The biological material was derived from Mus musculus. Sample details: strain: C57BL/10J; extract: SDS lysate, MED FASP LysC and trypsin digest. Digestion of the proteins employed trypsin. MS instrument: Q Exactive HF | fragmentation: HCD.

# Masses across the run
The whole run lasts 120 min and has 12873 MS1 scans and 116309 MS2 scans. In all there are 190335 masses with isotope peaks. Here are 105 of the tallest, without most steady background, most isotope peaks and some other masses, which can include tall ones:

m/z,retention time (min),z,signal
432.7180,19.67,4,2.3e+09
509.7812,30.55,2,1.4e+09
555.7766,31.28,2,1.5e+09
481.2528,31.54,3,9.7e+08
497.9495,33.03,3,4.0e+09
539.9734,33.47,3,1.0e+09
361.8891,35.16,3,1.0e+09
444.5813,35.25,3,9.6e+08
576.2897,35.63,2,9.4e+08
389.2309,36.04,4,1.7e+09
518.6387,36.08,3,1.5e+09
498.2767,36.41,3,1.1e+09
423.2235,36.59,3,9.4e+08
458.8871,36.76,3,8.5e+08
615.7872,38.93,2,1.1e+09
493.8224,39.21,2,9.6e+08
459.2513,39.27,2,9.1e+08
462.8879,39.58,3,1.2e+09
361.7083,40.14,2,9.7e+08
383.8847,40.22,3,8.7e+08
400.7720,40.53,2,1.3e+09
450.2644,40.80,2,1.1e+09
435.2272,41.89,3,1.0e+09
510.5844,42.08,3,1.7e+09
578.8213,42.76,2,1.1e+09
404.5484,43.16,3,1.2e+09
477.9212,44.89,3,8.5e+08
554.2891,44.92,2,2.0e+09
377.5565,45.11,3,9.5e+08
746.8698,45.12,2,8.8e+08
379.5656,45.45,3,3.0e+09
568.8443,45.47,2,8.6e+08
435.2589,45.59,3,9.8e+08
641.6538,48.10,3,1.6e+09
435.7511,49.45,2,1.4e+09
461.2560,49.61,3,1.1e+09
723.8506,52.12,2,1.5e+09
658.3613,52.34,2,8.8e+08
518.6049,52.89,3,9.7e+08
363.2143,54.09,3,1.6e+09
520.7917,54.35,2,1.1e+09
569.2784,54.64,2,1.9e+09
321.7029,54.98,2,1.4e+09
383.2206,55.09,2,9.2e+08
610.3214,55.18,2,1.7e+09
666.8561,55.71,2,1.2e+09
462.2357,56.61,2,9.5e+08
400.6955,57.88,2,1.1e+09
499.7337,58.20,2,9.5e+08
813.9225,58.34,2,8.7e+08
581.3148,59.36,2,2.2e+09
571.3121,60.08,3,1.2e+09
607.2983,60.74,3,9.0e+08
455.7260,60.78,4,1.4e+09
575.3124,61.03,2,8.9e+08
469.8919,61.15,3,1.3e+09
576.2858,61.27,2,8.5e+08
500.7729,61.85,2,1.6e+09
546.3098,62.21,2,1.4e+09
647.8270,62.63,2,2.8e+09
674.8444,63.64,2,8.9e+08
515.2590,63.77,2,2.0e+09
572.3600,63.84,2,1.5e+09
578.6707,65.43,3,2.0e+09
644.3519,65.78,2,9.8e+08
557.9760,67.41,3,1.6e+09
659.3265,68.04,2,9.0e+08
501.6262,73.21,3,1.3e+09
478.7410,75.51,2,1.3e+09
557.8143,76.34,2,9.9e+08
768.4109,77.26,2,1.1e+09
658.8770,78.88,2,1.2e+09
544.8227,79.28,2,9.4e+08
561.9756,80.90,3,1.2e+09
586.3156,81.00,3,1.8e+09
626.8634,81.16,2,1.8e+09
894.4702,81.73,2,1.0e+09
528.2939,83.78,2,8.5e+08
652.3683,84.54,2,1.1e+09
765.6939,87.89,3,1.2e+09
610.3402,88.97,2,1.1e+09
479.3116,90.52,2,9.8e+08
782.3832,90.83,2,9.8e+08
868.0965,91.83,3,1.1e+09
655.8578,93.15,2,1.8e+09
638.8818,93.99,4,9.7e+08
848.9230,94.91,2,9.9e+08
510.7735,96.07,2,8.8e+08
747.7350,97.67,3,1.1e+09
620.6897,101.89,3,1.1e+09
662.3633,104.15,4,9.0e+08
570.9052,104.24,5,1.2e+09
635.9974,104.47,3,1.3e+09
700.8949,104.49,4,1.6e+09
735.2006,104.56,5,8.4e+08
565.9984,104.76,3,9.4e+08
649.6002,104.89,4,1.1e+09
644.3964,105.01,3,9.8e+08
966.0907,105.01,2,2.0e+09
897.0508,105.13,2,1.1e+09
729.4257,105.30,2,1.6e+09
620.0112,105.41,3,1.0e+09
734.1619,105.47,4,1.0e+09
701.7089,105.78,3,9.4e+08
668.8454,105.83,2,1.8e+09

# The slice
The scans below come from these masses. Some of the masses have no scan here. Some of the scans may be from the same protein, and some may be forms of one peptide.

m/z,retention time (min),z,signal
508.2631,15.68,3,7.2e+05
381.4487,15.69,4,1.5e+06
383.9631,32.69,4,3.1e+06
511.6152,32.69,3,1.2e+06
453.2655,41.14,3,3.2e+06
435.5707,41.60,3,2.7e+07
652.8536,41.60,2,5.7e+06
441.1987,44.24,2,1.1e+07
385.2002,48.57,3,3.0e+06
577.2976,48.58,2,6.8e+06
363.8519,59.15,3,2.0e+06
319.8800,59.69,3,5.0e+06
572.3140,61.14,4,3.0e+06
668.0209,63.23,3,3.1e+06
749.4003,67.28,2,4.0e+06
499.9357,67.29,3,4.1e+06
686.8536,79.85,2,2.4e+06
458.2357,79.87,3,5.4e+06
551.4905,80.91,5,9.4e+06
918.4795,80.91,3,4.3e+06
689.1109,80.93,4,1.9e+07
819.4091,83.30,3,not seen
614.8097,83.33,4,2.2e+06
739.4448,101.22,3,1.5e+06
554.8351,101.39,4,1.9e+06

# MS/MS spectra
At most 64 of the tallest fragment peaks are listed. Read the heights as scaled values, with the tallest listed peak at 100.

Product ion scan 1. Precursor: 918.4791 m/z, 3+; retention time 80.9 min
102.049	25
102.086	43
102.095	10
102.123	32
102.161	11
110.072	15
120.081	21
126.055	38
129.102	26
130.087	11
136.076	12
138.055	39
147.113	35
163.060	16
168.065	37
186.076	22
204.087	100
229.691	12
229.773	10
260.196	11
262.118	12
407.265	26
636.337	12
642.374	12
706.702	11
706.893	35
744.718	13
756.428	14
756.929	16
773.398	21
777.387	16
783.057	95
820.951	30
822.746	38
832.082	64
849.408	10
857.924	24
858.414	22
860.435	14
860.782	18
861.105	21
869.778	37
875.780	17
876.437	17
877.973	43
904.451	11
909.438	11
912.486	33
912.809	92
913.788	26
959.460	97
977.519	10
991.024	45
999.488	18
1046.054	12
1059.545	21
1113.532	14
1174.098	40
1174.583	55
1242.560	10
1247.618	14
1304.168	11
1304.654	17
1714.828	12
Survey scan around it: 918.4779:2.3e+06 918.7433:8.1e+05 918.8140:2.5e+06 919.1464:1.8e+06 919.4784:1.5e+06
What each peak is:
147.113,y1
260.196,y2
407.265,y3
636.337,y5
773.398,y6
999.488,y8
1113.532,y9
1242.560,y10
642.374,b11++
706.893,b12++
756.428,b13++
820.951,b14++
877.973,b15++
991.024,b17++
1059.545,b18++
1174.098,b20++
1247.618,b21++
1304.168,b22++
129.102,y1-H2O
130.087,y1-NH3
912.486,prec-H2O+++
912.809,prec-NH3+++
110.072,immonium H
120.081,immonium F
136.076,immonium Y
756.929,b13++ isotope
Possible identities:
- VRGRLYPWGVVEVENPEHNDFLK [90%]
From: Septin-2 (Septin2, P42208)

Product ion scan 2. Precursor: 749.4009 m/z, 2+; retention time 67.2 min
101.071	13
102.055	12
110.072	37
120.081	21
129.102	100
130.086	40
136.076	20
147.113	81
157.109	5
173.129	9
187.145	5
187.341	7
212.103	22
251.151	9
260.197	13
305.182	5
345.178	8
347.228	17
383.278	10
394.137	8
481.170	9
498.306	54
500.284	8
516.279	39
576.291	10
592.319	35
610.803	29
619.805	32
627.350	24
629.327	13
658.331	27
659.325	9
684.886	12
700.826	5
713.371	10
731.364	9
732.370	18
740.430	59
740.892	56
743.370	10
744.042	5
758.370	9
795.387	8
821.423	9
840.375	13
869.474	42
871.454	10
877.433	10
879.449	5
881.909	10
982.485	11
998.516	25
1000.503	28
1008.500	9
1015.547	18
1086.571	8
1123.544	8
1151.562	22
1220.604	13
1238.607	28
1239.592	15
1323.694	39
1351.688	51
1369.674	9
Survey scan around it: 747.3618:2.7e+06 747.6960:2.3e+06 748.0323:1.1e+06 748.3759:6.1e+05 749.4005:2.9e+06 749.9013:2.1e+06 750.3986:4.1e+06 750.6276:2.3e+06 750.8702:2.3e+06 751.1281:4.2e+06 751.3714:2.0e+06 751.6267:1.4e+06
What each peak is:
147.113,y1
260.197,y2
347.228,y3
500.284,y4
629.327,y5
758.370,y6
871.454,y7
1000.503,y8
383.278,b3
498.306,b4
627.350,b5
740.430,b6
869.474,b7
998.516,b8
1151.562,b9
576.291,b9++
1238.607,b10
619.805,b10++
1351.688,b11
129.102,y1-H2O
130.086,y1-NH3
982.485,y8-H2O
1220.604,b10-H2O
610.803,b10-H2O++
1323.694,a11
740.892,prec-NH3++
102.055,immonium E
110.072,immonium H
Possible identities:
- RILDEIEEH[Oxidation]SIK [90%]
From: Septin-2 (Septin2, P42208)

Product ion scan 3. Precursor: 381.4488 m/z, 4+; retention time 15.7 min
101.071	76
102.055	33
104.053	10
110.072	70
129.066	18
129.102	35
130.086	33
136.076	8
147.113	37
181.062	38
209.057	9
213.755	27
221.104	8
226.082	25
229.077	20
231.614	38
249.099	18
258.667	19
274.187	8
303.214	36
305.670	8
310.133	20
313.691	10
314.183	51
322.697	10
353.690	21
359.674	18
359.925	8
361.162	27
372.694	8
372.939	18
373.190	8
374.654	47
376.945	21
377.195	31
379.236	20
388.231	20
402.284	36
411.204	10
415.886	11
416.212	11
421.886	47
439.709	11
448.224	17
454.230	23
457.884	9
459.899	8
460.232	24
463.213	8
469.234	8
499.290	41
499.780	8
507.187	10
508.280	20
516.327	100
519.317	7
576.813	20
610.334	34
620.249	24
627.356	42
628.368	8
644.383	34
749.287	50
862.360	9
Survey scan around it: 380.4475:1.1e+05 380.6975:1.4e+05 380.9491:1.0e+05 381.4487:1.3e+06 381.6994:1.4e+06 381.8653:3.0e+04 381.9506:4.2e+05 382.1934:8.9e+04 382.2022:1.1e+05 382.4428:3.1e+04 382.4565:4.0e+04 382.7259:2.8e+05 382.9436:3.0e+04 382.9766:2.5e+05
What each peak is:
147.113,y1
303.214,y2
402.284,y3
516.327,y4
258.667,y4++
644.383,y5
322.697,y5++
379.236,y6++
508.280,y8++
576.813,y9++
129.102,y1-H2O
130.086,y1-NH3
627.356,y5-NH3
314.183,y5-NH3++
226.082,b2-NH3
620.249,b5-NH3
310.133,b5-H2O++
749.287,b6-NH3
374.654,b6-H2O++
862.360,b7-NH3
101.071,a1
376.945,prec-H2O++++
377.195,prec-NH3++++
102.055,immonium E
110.072,immonium H
Possible identities:
- QNQHEELQNVRK [99%]
From: Atlastin-2 (Atl2, Q6PA06)

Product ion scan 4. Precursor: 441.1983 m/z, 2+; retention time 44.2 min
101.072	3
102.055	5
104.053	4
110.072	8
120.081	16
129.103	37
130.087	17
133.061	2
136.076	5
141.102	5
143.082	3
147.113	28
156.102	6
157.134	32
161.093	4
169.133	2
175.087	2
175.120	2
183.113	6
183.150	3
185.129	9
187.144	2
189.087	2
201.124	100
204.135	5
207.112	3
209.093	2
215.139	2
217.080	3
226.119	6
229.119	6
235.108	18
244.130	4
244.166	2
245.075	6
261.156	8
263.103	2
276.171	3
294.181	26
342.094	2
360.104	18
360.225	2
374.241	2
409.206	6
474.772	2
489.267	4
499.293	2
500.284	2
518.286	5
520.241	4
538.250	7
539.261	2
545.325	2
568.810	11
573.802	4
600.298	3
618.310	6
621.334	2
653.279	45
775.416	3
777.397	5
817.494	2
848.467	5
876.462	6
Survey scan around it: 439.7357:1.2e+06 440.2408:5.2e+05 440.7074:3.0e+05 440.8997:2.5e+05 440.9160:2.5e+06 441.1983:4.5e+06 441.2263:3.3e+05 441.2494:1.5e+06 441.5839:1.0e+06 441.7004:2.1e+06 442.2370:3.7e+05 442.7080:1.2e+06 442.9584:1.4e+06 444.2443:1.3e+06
What each peak is:
147.113,y1
294.181,y2
409.206,y3
538.250,y4
653.279,y5
229.119,b2
129.103,y1-H2O
130.087,y1-NH3
276.171,y2-H2O
520.241,y4-H2O
201.124,a2
217.080,internal DE-CO
235.108,internal DF-CO
245.075,internal DE
263.103,internal DF
342.094,internal DED-H2O
360.104,internal DED
102.055,immonium E
120.081,immonium F
Possible identities:
- DIDEDFK [99%]
From: Atlastin-2 (Atl2, Q6PA06)

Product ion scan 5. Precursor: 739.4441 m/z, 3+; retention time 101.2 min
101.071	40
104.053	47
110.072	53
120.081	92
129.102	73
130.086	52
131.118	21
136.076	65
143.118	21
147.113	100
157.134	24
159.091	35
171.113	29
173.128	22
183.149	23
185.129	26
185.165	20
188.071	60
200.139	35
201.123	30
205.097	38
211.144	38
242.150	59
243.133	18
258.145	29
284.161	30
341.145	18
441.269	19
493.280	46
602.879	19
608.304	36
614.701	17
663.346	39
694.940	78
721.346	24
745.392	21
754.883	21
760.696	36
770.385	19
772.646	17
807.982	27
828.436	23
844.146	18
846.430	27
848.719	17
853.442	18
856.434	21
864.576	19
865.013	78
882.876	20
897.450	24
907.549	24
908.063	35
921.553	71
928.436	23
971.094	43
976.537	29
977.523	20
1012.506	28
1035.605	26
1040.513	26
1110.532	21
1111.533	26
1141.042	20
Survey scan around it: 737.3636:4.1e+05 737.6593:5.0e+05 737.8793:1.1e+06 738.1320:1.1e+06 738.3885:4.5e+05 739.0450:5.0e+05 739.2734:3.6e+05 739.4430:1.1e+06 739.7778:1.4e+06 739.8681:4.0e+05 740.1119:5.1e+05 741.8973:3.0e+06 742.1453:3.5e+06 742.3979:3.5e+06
What each peak is:
147.113,y1
828.436,y7
441.269,b7++
602.879,b10++
694.940,b12++
807.982,b14++
865.013,b15++
921.553,b16++
971.094,b17++
1035.605,b18++
129.102,y1-H2O
130.086,y1-NH3
258.145,y2-H2O
341.145,internal PEN
Possible identities:
- RELRNLVPLLLAPENLVEK [90%]
From: Atlastin-2 (Atl2, Q6PA06)

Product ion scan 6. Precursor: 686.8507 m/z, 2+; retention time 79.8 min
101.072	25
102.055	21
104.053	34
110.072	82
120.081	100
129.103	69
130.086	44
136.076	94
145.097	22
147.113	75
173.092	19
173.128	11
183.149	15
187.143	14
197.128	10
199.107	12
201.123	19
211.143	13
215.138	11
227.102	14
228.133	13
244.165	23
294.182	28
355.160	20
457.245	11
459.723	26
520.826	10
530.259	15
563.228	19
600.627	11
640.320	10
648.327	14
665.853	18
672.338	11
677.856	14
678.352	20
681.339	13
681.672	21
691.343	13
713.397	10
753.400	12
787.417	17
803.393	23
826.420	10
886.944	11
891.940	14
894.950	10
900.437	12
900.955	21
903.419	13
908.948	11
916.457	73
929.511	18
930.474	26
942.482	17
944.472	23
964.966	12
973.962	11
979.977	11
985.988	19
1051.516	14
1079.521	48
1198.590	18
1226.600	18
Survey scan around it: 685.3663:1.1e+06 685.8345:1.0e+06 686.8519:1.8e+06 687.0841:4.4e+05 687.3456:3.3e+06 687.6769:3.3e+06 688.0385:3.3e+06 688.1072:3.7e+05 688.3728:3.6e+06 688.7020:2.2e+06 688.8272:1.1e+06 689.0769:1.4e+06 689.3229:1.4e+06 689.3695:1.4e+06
What each peak is:
147.113,y1
294.182,y2
457.245,y3
201.123,b2
787.417,b7
916.457,b8
1079.521,b9
1226.600,b10
129.103,y1-H2O
130.086,y1-NH3
173.128,a2
1198.590,a10
102.055,immonium E
120.081,immonium F
136.076,immonium Y
Possible identities:
- VTCRDLVEYFK [99%]
From: Atlastin-2 (Atl2, Q6PA06)

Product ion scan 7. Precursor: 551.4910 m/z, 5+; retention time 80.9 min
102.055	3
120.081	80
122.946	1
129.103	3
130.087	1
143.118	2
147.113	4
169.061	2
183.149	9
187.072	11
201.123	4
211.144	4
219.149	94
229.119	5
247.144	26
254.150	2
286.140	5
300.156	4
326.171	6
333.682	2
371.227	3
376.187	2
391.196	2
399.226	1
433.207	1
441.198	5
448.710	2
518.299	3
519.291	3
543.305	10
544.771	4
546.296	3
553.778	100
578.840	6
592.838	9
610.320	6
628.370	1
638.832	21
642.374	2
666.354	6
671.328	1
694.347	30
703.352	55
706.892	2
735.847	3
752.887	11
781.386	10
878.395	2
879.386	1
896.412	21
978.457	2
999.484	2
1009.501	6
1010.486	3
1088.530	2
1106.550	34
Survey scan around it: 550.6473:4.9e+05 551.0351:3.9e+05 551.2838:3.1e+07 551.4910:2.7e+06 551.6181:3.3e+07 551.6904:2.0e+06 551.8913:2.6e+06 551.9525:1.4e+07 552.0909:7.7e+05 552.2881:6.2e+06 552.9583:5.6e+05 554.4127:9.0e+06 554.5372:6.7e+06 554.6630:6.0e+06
Same neutral mass as scan 1, at another charge and at about the same time. Shared peaks include scan 1's b11++, b12++, y1 and y8.
What each peak is:
147.113,y1
999.484,y8
671.328,y11++
735.847,y12++
543.305,b9++
592.838,b10++
642.374,b11++
706.892,b12++
129.103,y1-H2O
130.087,y1-NH3
120.081,b2-NH3++
102.055,immonium E
Possible identities:
- VRGRLYPWGVVEVENPEHNDFLK [90%]
From: Septin-2 (Septin2, P42208)
Probable co-eluting peptide: FVEGLPINDFSREK [z=3] - b2 247.144, b3 376.187, b4 433.207, y4 519.291, b5 546.296, y5 666.354, y6 781.386

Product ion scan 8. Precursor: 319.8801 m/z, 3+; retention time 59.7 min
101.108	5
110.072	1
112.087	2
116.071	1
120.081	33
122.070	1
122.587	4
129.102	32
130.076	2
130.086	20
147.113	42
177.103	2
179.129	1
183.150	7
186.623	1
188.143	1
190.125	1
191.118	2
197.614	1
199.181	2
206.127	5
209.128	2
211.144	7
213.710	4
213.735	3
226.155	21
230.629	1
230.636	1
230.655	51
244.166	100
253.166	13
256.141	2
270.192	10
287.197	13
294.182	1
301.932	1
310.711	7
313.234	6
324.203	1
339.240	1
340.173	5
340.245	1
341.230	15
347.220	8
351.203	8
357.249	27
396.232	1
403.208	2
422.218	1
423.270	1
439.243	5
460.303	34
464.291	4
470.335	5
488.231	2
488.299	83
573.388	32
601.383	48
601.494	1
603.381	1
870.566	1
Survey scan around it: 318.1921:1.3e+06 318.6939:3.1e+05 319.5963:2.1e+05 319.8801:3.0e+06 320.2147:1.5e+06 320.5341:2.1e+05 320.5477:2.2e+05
What each peak is:
147.113,y1
244.166,y2
122.587,y2++
357.249,y3
179.129,y3++
470.335,y4
270.192,b2
341.230,b3
488.299,b4
601.383,b5
129.102,y1-H2O
130.086,y1-NH3
226.155,y2-H2O
339.240,y3-H2O
253.166,b2-NH3
324.203,b3-NH3
313.234,a3
460.303,a4
573.388,a5
183.150,internal LP-CO
211.144,internal LP
101.108,immonium K
112.087,immonium R-NH3
120.081,immonium F
Possible identities:
- IRAFILPK [99%]
From: Protein Niban 2 (Niban2, Q8R1F1)

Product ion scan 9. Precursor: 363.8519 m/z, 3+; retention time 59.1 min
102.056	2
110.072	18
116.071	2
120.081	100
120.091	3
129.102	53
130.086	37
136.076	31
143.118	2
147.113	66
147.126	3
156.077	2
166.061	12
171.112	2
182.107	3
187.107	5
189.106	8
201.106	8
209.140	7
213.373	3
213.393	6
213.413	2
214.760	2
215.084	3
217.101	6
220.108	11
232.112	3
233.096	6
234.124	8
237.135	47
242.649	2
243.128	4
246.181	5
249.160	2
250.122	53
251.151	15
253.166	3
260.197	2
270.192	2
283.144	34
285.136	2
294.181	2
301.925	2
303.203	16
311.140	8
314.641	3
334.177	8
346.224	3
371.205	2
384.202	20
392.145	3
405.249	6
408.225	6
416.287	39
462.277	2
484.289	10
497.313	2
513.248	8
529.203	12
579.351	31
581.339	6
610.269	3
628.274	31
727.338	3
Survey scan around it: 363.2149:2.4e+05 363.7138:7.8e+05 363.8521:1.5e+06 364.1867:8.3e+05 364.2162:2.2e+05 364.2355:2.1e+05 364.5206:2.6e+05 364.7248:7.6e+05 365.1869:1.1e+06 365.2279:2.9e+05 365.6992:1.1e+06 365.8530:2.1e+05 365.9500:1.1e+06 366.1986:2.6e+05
What each peak is:
147.113,y1
250.122,y2
182.107,y3++
462.277,y4
237.135,b2
384.202,b3
513.248,b4
628.274,b5
314.641,b5++
727.338,b6
129.102,y1-H2O
130.086,y1-NH3
232.112,y2-H2O
233.096,y2-NH3
610.269,b5-H2O
209.140,a2
189.106,internal LC-CO
217.101,internal LC
285.136,internal HF
392.145,internal FED
529.203,internal HFED
102.056,immonium E
110.072,immonium H
120.081,immonium F
Possible identities:
- VHFEDVLCK [99%]
From: Protein Niban 2 (Niban2, Q8R1F1)

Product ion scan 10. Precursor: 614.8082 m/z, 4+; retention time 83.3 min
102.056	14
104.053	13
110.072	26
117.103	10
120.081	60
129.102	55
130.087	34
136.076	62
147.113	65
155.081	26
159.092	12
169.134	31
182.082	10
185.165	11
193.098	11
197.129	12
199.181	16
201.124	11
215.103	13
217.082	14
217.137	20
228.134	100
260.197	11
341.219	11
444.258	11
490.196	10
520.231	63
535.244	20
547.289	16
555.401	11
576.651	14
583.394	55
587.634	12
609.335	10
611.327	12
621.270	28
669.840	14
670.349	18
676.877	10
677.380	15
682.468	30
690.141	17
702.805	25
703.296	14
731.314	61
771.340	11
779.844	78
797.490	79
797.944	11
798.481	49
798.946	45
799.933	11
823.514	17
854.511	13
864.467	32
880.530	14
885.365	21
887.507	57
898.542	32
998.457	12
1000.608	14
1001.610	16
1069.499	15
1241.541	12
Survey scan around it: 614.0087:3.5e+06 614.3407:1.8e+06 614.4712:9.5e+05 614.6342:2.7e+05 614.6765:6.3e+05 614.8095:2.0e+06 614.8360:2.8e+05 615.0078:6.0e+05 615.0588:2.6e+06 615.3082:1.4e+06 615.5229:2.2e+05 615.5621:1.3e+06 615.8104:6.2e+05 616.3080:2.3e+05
What each peak is:
147.113,y1
771.340,y6
885.365,y7
998.457,y8
1069.499,y9
535.244,y9++
1241.541,y11
621.270,y11++
702.805,y12++
731.314,y13++
779.844,y14++
520.231,y14+++
583.394,b5
682.468,b6
797.490,b7
898.542,b8
129.102,y1-H2O
130.087,y1-NH3
880.530,b8-H2O
555.401,a5
155.081,internal PG
201.124,internal TV
215.103,internal VD
217.082,internal DT
228.134,internal IN
490.196,internal PGYGD
120.081,immonium F
136.076,immonium Y
Possible identities:
- LRLTVVDTPGYGDAINCRDCFK [99%]
From: Septin-2 (Septin2, P42208)

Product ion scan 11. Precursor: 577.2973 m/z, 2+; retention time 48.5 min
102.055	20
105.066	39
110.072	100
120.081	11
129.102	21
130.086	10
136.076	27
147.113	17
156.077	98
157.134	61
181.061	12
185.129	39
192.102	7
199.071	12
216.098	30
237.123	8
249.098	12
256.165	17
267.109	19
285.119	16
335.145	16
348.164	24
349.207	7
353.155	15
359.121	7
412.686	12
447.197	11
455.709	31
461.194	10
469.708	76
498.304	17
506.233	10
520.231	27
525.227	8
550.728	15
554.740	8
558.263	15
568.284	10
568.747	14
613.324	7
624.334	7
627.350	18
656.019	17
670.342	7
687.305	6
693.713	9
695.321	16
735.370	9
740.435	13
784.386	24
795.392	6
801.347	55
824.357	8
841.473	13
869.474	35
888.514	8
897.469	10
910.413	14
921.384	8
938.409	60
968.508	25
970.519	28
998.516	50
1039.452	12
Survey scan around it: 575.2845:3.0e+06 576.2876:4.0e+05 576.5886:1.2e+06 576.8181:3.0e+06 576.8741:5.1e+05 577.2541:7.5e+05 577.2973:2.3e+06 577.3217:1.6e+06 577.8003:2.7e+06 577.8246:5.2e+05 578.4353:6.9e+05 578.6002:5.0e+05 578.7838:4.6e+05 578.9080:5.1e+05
Compared with scan 2, this peptide measures about 344.21 Da lighter. The peaks in common include scan 2's b4, b5, b6, b7 and b8. Moved by the same mass: scan 2's y4 to 156.077 (y1 here), y5 to 285.119 (y2 here).
What each peak is:
156.077,y1
285.119,y2
498.304,b4
627.350,b5
740.435,b6
869.474,b7
998.516,b8
267.109,y2-H2O
970.519,a8
102.055,immonium E
110.072,immonium H
Possible identities:
- RILDEIEEH [98%]
From: Septin-2 (Septin2, P42208)

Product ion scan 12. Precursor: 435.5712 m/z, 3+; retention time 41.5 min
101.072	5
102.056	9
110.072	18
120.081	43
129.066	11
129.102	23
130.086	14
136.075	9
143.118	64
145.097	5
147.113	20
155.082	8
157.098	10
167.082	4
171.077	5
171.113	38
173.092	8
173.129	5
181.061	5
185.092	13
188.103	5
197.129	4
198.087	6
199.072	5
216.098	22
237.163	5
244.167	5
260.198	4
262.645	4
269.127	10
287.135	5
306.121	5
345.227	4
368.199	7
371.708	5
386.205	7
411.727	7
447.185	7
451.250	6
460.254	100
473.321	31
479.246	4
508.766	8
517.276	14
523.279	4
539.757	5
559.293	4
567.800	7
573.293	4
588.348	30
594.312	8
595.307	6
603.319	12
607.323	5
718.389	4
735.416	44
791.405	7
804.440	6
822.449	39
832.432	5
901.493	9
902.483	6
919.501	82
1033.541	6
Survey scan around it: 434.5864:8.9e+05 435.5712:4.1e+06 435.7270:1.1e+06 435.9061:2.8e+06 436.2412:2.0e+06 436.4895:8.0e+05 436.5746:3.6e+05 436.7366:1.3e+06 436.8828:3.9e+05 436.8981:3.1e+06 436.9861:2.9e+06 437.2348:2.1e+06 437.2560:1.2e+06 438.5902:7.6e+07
What each peak is:
147.113,y1
260.198,y2
473.321,y4
237.163,y4++
588.348,y5
735.416,y6
822.449,y7
411.727,y7++
919.501,y8
460.254,y8++
1033.541,y9
517.276,y9++
567.800,y10++
603.319,y11++
171.113,b2
386.205,b4
129.102,y1-H2O
130.086,y1-NH3
718.389,y6-NH3
804.440,y7-H2O
901.493,y8-H2O
902.483,y8-NH3
451.250,y8-H2O++
508.766,y9-NH3++
594.312,y11-H2O++
143.118,a2
244.167,a3
145.097,internal AT-CO
155.082,internal AT-H2O
157.098,internal PS-CO
167.082,internal PS-H2O
173.092,internal AT
185.092,internal PS
188.103,internal TN-CO
198.087,internal TN-H2O
216.098,internal TN
269.127,internal ATN-H2O
287.135,internal ATN
447.185,internal PSFD
120.081,immonium F
Possible identities:
- VATNPSFDGRLK [99%]
From: Atlastin-2 (Atl2, Q6PA06)

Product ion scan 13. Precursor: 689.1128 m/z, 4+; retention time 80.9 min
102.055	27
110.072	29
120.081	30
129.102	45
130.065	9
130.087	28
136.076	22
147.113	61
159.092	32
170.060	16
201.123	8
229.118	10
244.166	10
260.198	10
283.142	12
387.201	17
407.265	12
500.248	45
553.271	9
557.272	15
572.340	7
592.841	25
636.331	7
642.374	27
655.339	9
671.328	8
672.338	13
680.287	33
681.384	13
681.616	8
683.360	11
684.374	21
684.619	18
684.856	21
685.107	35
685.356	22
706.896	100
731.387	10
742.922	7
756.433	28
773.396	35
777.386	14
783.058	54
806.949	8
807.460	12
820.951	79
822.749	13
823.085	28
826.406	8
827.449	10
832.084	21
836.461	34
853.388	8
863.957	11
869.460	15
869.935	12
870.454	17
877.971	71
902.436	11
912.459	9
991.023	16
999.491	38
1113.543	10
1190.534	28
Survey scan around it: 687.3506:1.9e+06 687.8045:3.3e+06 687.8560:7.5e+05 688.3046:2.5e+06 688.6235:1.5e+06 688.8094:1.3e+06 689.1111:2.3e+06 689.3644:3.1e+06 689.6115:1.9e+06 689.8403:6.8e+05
Same neutral mass as scan 7, at another charge and at about the same time. Shared peaks include that scan's b10++, b11++, b12++, y1, y8 and y11++.
What each peak is:
147.113,y1
260.198,y2
407.265,y3
636.331,y5
773.396,y6
387.201,y6++
902.436,y7
999.491,y8
500.248,y8++
1113.543,y9
557.272,y9++
671.328,y11++
592.841,b10++
642.374,b11++
706.896,b12++
756.433,b13++
820.951,b14++
877.971,b15++
991.023,b17++
783.058,b20+++
832.084,b21+++
129.102,y1-H2O
130.087,y1-NH3
826.406,y14-NH3++
869.460,b15-NH3++
684.856,prec-NH3++++
201.123,internal VE-CO
229.118,internal VE
102.055,immonium E
110.072,immonium H
120.081,immonium F
136.076,immonium Y
159.092,immonium W
685.107,prec-NH3++++ isotope
685.356,prec-NH3++++ 2nd isotope
Possible identities:
- VRGRLYPWGVVEVENPEHNDFLK [99%]
From: Septin-2 (Septin2, P42208)

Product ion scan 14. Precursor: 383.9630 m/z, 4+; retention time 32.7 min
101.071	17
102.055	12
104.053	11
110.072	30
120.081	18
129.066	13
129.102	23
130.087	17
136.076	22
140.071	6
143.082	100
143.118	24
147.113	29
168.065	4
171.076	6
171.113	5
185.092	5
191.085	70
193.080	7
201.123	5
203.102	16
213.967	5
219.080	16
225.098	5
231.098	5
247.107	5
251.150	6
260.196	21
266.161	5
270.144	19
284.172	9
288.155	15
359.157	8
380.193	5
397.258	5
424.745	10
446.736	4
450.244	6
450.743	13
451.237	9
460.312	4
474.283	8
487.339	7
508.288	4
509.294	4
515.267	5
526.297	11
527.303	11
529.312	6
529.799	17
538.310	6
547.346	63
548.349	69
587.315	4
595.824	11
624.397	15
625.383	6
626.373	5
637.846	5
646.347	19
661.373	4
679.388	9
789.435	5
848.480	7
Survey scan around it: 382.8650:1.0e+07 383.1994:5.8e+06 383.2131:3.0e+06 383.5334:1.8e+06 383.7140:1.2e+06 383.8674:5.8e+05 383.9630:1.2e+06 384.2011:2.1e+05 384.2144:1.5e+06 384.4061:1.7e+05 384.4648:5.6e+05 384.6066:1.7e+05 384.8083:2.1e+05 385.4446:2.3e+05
What each peak is:
147.113,y1
260.196,y2
487.339,y4
624.397,y5
848.480,y7
424.745,y7++
474.283,y8++
538.310,y9++
595.824,y10++
646.347,y11++
129.066,b2
129.102,y1-H2O
130.087,y1-NH3
529.312,y9-H2O++
529.799,y9-NH3++
587.315,y10-NH3++
101.071,a2
110.072,immonium H
Possible identities:
- AGLTDQVSHHARLK [99%]
From: Atlastin-2 (Atl2, Q6PA06)

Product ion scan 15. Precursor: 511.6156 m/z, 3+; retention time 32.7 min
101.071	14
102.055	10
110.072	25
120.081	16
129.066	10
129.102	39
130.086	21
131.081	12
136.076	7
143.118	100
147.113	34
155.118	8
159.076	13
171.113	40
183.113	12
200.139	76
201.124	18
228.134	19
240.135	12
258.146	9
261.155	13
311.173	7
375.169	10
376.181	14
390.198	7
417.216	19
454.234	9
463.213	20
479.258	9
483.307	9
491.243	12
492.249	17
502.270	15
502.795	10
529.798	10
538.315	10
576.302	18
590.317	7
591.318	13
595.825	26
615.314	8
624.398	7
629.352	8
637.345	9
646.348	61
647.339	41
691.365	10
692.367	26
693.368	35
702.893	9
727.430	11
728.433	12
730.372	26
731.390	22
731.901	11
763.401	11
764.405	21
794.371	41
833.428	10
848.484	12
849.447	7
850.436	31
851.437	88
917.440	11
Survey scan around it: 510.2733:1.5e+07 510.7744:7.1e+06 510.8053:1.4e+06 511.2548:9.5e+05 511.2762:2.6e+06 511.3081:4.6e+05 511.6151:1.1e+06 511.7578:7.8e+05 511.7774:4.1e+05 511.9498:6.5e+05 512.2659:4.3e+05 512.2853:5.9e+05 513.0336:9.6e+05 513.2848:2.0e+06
The same neutral mass as scan 14, in a different charge state and at about the same time. The peaks in common include that scan's b2, y1, y5, y7, y9++, y10++ and y11++.
What each peak is:
147.113,y1
624.398,y5
848.484,y7
538.315,y9++
595.825,y10++
646.348,y11++
702.893,y12++
731.390,y13++
129.066,b2
129.102,y1-H2O
130.086,y1-NH3
200.139,y3-NH3++
529.798,y9-NH3++
637.345,y11-H2O++
101.071,a2
110.072,immonium H
Possible identities:
- AGLTDQVSHHARLK [99%]
From: Atlastin-2 (Atl2, Q6PA06)
Probable co-eluting peptide: NIM[Oxidation]ALSDGGK [z=2] - b2 228.134, y3 261.155, b3 375.169, y4 376.181, y5 463.213, y6 576.302, y7 647.339, y8 794.371

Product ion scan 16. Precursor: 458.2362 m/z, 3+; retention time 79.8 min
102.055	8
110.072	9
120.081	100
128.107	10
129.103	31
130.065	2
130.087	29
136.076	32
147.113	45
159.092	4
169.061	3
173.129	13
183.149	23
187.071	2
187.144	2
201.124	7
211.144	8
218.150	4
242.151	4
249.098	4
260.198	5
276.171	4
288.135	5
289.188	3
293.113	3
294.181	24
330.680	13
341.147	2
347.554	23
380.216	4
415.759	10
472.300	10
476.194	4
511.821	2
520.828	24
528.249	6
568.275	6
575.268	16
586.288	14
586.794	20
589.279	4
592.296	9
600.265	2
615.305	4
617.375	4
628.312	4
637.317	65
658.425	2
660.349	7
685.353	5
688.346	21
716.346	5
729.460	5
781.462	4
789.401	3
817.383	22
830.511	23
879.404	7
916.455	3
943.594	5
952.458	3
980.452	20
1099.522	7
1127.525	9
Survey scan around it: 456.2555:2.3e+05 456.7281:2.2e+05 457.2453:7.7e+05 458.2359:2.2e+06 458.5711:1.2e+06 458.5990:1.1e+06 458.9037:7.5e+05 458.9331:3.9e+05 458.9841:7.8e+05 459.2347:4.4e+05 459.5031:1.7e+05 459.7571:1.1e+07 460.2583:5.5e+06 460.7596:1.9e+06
The same neutral mass as scan 6, at another charge and at about the same time. Recurring here: that scan's b2, b8, y1 and y2.
What each peak is:
147.113,y1
294.181,y2
586.288,y4
685.353,y5
586.794,y9++
637.317,y10++
201.124,b2
288.135,b5++
688.346,b6
916.455,b8
129.103,y1-H2O
130.087,y1-NH3
276.171,y2-H2O
568.275,y4-H2O
628.312,y10-H2O++
173.129,a2
660.349,a6
293.113,internal EY
476.194,internal TCRD
102.055,immonium E
120.081,immonium F
136.076,immonium Y
Possible identities:
- VTCRDLVEYFK [99%]
From: Atlastin-2 (Atl2, Q6PA06)
Probable co-eluting peptide: EGFPITALREIK [z=3] - b2 187.071, y2 260.198, y5 658.425, y6 729.460, y7 830.511, y8 943.594

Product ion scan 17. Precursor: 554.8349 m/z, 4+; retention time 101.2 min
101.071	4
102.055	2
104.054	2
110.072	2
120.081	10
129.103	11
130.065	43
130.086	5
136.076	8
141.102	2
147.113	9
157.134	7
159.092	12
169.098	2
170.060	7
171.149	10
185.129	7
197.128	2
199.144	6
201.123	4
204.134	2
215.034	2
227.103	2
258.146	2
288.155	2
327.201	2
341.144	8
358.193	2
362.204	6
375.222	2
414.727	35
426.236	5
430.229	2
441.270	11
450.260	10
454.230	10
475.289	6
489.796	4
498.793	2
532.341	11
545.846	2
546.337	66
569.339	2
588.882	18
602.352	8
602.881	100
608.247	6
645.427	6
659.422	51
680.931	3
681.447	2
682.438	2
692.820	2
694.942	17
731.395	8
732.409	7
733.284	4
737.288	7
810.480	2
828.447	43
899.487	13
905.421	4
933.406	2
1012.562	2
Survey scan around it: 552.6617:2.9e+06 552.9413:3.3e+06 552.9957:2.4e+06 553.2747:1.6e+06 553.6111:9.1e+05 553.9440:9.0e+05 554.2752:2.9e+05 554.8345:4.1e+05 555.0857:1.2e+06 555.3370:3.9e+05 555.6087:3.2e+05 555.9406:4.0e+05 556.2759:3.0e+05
The same neutral mass as scan 5, at another charge and at about the same time. Recurring here: scan 5's b7++, b10++, b12++, y1 and y7.
What each peak is:
147.113,y1
375.222,y3
602.352,y5
731.395,y6
828.447,y7
414.727,y7++
899.487,y8
1012.562,y9
441.270,b7++
489.796,b8++
546.337,b9++
602.881,b10++
659.422,b11++
694.942,b12++
129.103,y1-H2O
130.086,y1-NH3
258.146,y2-H2O
141.102,internal AP-CO
157.134,internal LA-CO
169.098,internal AP
185.129,internal LA
197.128,internal VP
227.103,internal PE
327.201,internal NLV
341.144,internal PEN
454.230,internal PENL
102.055,immonium E
Possible identities:
- RELRNLVPLLLAPENLVEK [99%]
From: Atlastin-2 (Atl2, Q6PA06)

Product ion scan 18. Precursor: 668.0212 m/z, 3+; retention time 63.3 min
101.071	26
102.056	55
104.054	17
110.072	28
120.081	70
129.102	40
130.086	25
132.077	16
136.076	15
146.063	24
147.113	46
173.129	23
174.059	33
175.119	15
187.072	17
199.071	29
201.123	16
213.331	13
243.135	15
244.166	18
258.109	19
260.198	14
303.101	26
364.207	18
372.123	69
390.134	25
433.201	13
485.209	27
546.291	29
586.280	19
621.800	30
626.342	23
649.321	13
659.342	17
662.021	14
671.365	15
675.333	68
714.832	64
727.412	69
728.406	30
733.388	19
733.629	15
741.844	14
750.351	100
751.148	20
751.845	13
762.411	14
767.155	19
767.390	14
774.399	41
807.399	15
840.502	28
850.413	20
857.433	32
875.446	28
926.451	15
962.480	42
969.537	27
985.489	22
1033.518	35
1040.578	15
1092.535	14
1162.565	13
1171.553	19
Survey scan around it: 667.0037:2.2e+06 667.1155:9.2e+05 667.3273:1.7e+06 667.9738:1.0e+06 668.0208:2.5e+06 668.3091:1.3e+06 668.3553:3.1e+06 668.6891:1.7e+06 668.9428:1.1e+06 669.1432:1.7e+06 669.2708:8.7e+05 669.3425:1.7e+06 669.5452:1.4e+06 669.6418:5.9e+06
What each peak is:
175.119,y1
433.201,y3
546.291,y4
675.333,y5
774.399,y6
875.446,y7
962.480,y8
1033.518,y9
1162.565,y10
243.135,b2
727.412,b6
364.207,b6++
840.502,b7
969.537,b8
1040.578,b9
857.433,y7-H2O
662.021,prec-H2O+++
101.071,immonium Q
102.056,immonium E
Possible identities:
- IERTVQIEASTVEIEER [99%]
From: Septin-2 (Septin2, P42208)

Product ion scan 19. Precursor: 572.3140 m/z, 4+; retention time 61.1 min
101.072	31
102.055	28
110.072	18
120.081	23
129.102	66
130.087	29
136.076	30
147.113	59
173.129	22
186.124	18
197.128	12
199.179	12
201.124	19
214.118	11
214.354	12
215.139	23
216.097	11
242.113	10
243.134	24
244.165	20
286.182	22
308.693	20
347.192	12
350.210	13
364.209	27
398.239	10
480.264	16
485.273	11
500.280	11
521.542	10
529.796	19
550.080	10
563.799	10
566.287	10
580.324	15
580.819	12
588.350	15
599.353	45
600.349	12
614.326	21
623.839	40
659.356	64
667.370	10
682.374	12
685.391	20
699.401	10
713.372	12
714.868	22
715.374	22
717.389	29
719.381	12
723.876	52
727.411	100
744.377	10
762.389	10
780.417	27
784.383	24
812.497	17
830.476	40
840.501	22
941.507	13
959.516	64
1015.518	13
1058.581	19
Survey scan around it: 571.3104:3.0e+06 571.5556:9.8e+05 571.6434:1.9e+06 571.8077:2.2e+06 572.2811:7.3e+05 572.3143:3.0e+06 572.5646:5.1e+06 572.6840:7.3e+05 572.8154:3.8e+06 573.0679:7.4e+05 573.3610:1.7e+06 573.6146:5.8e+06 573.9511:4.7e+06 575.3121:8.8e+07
Compared with scan 18, this peptide measures about 284.19 Da heavier. Shared peaks include that scan's b2, b6, b6++ and b7. Shifted by that mass: scan 18's y3 to 717.389 (y6 here), y4 to 830.476 (y7 here), y5 to 959.516 (y8 here), y6 to 1058.581 (y9 here).
What each peak is:
147.113,y1
588.350,y5
717.389,y6
830.476,y7
959.516,y8
480.264,y8++
1058.581,y9
529.796,y9++
580.324,y10++
623.839,y11++
659.356,y12++
723.876,y13++
780.417,y14++
243.134,b2
500.280,b4
599.353,b5
727.411,b6
364.209,b6++
840.501,b7
485.273,b8++
129.102,y1-H2O
130.087,y1-NH3
941.507,y8-H2O
714.868,y13-H2O++
215.139,a2
812.497,a7
173.129,internal TV-CO
201.124,internal TV
101.072,immonium Q
102.055,immonium E
715.374,y13-H2O++ isotope
Possible identities:
- IERTVQIEASTVEIEERGVK [99%]
From: Septin-2 (Septin2, P42208)

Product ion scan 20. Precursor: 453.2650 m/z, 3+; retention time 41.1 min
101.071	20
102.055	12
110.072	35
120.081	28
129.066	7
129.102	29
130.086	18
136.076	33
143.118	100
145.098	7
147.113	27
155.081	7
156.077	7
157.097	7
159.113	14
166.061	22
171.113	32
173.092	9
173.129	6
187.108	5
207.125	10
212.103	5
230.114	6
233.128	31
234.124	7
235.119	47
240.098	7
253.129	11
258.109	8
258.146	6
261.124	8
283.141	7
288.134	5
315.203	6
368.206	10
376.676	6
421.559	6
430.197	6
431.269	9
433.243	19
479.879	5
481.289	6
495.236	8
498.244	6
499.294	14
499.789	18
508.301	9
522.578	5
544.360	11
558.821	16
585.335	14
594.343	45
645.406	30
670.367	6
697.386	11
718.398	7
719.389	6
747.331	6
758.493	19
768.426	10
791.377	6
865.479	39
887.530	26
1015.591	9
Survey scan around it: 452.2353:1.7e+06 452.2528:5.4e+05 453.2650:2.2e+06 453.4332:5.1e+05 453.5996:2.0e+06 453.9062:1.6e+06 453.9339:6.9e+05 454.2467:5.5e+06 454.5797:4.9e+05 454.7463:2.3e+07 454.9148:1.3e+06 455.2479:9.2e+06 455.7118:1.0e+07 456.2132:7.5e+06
What each peak is:
147.113,y1
431.269,y3
544.360,y4
645.406,y5
758.493,y6
887.530,y7
1015.591,y8
508.301,y8++
558.821,y9++
594.343,y10++
171.113,b2
129.102,y1-H2O
130.086,y1-NH3
499.294,y8-H2O++
499.789,y8-NH3++
585.335,y10-H2O++
143.118,a2
145.098,internal AT-CO
155.081,internal AT-H2O
173.092,internal AT
212.103,internal TQ-H2O
230.114,internal TQ
240.098,internal QE-H2O
258.109,internal QE
430.197,internal ATQE
101.071,immonium Q
102.055,immonium E
Possible identities:
- AVATQELTLQRK [99%]
From: Activator of 90 kDa heat shock protein ATPase homolog 2 (Ahsa2, Q8N9S3)

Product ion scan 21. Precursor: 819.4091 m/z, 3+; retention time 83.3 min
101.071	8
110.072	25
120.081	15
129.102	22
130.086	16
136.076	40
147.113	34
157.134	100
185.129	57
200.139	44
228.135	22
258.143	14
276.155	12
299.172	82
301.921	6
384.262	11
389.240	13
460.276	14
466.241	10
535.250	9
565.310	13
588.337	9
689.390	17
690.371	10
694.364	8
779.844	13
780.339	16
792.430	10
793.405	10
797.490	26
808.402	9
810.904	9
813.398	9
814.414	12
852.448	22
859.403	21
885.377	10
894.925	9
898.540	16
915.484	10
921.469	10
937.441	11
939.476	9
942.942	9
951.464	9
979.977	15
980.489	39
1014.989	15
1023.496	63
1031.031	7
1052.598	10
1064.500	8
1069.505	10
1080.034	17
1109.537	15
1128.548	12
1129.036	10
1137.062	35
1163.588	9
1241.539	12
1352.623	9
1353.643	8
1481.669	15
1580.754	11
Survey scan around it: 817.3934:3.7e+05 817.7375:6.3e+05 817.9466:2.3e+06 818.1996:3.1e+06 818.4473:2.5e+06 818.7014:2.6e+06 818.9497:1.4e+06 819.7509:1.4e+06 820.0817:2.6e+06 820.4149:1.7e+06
The same neutral mass as scan 10, in a different charge state and at about the same time. Shared peaks include scan 10's b7, b8, y1, y7, y9, y9++, y11 and y14++.
What each peak is:
147.113,y1
885.377,y7
1069.505,y9
535.250,y9++
1241.539,y11
779.844,y14++
797.490,b7
898.540,b8
1052.598,b10
694.364,b13++
129.102,y1-H2O
130.086,y1-NH3
813.398,prec-H2O+++
120.081,immonium F
136.076,immonium Y
780.339,y14++ isotope
Possible identities:
- LRLTVVDTPGYGDAINCRDCFK [90%]
From: Septin-2 (Septin2, P42208)

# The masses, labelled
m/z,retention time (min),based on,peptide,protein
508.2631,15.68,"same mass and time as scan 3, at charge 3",QNQHEELQNVRK,Atl2
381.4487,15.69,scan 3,QNQHEELQNVRK,Atl2
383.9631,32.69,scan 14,AGLTDQVSHHARLK,Atl2
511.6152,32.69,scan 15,AGLTDQVSHHARLK,Atl2
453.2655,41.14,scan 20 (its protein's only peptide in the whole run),AVATQELTLQRK,Ahsa2 (rests on one peptide)
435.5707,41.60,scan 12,VATNPSFDGRLK,Atl2
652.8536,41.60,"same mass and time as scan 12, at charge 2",VATNPSFDGRLK,Atl2
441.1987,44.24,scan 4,DIDEDFK,Atl2
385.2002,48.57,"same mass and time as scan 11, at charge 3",RILDEIEEH,Septin2
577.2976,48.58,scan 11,RILDEIEEH,Septin2
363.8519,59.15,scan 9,VHFEDVLCK,Niban2
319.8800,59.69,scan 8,IRAFILPK,Niban2
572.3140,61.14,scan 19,IERTVQIEASTVEIEERGVK,Septin2
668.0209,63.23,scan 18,IERTVQIEASTVEIEER,Septin2
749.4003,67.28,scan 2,RILDEIEEH[Oxidation]SIK,Septin2
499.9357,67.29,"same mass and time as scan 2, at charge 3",RILDEIEEH[Oxidation]SIK,Septin2
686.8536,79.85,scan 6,VTCRDLVEYFK,Atl2
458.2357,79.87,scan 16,VTCRDLVEYFK,Atl2
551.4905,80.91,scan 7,VRGRLYPWGVVEVENPEHNDFLK,Septin2
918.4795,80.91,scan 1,VRGRLYPWGVVEVENPEHNDFLK,Septin2
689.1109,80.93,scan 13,VRGRLYPWGVVEVENPEHNDFLK,Septin2
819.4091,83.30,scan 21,LRLTVVDTPGYGDAINCRDCFK,Septin2
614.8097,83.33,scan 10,LRLTVVDTPGYGDAINCRDCFK,Septin2
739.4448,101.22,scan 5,RELRNLVPLLLAPENLVEK,Atl2
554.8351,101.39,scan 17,RELRNLVPLLLAPENLVEK,Atl2

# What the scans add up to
- Scans 1, 2, 7, 10, 11, 13, 18, 19 and 21: 6 peptides of Septin-2 (Septin2, P42208). These scans cover residues 75-116, 198-209 and 253-275 of its 361 residues.
- Scans 3, 4, 5, 6, 12, 14, 15, 16 and 17: 6 peptides of Atlastin-2 (Atl2, Q6PA06). These scans cover residues 271-282, 303-340, 347-357 and 568-581 of its 583 residues.
- Scans 8 and 9: 2 peptides of Protein Niban 2 (Niban2, Q8R1F1). These scans cover residues 285-293 and 323-330 of its 749 residues.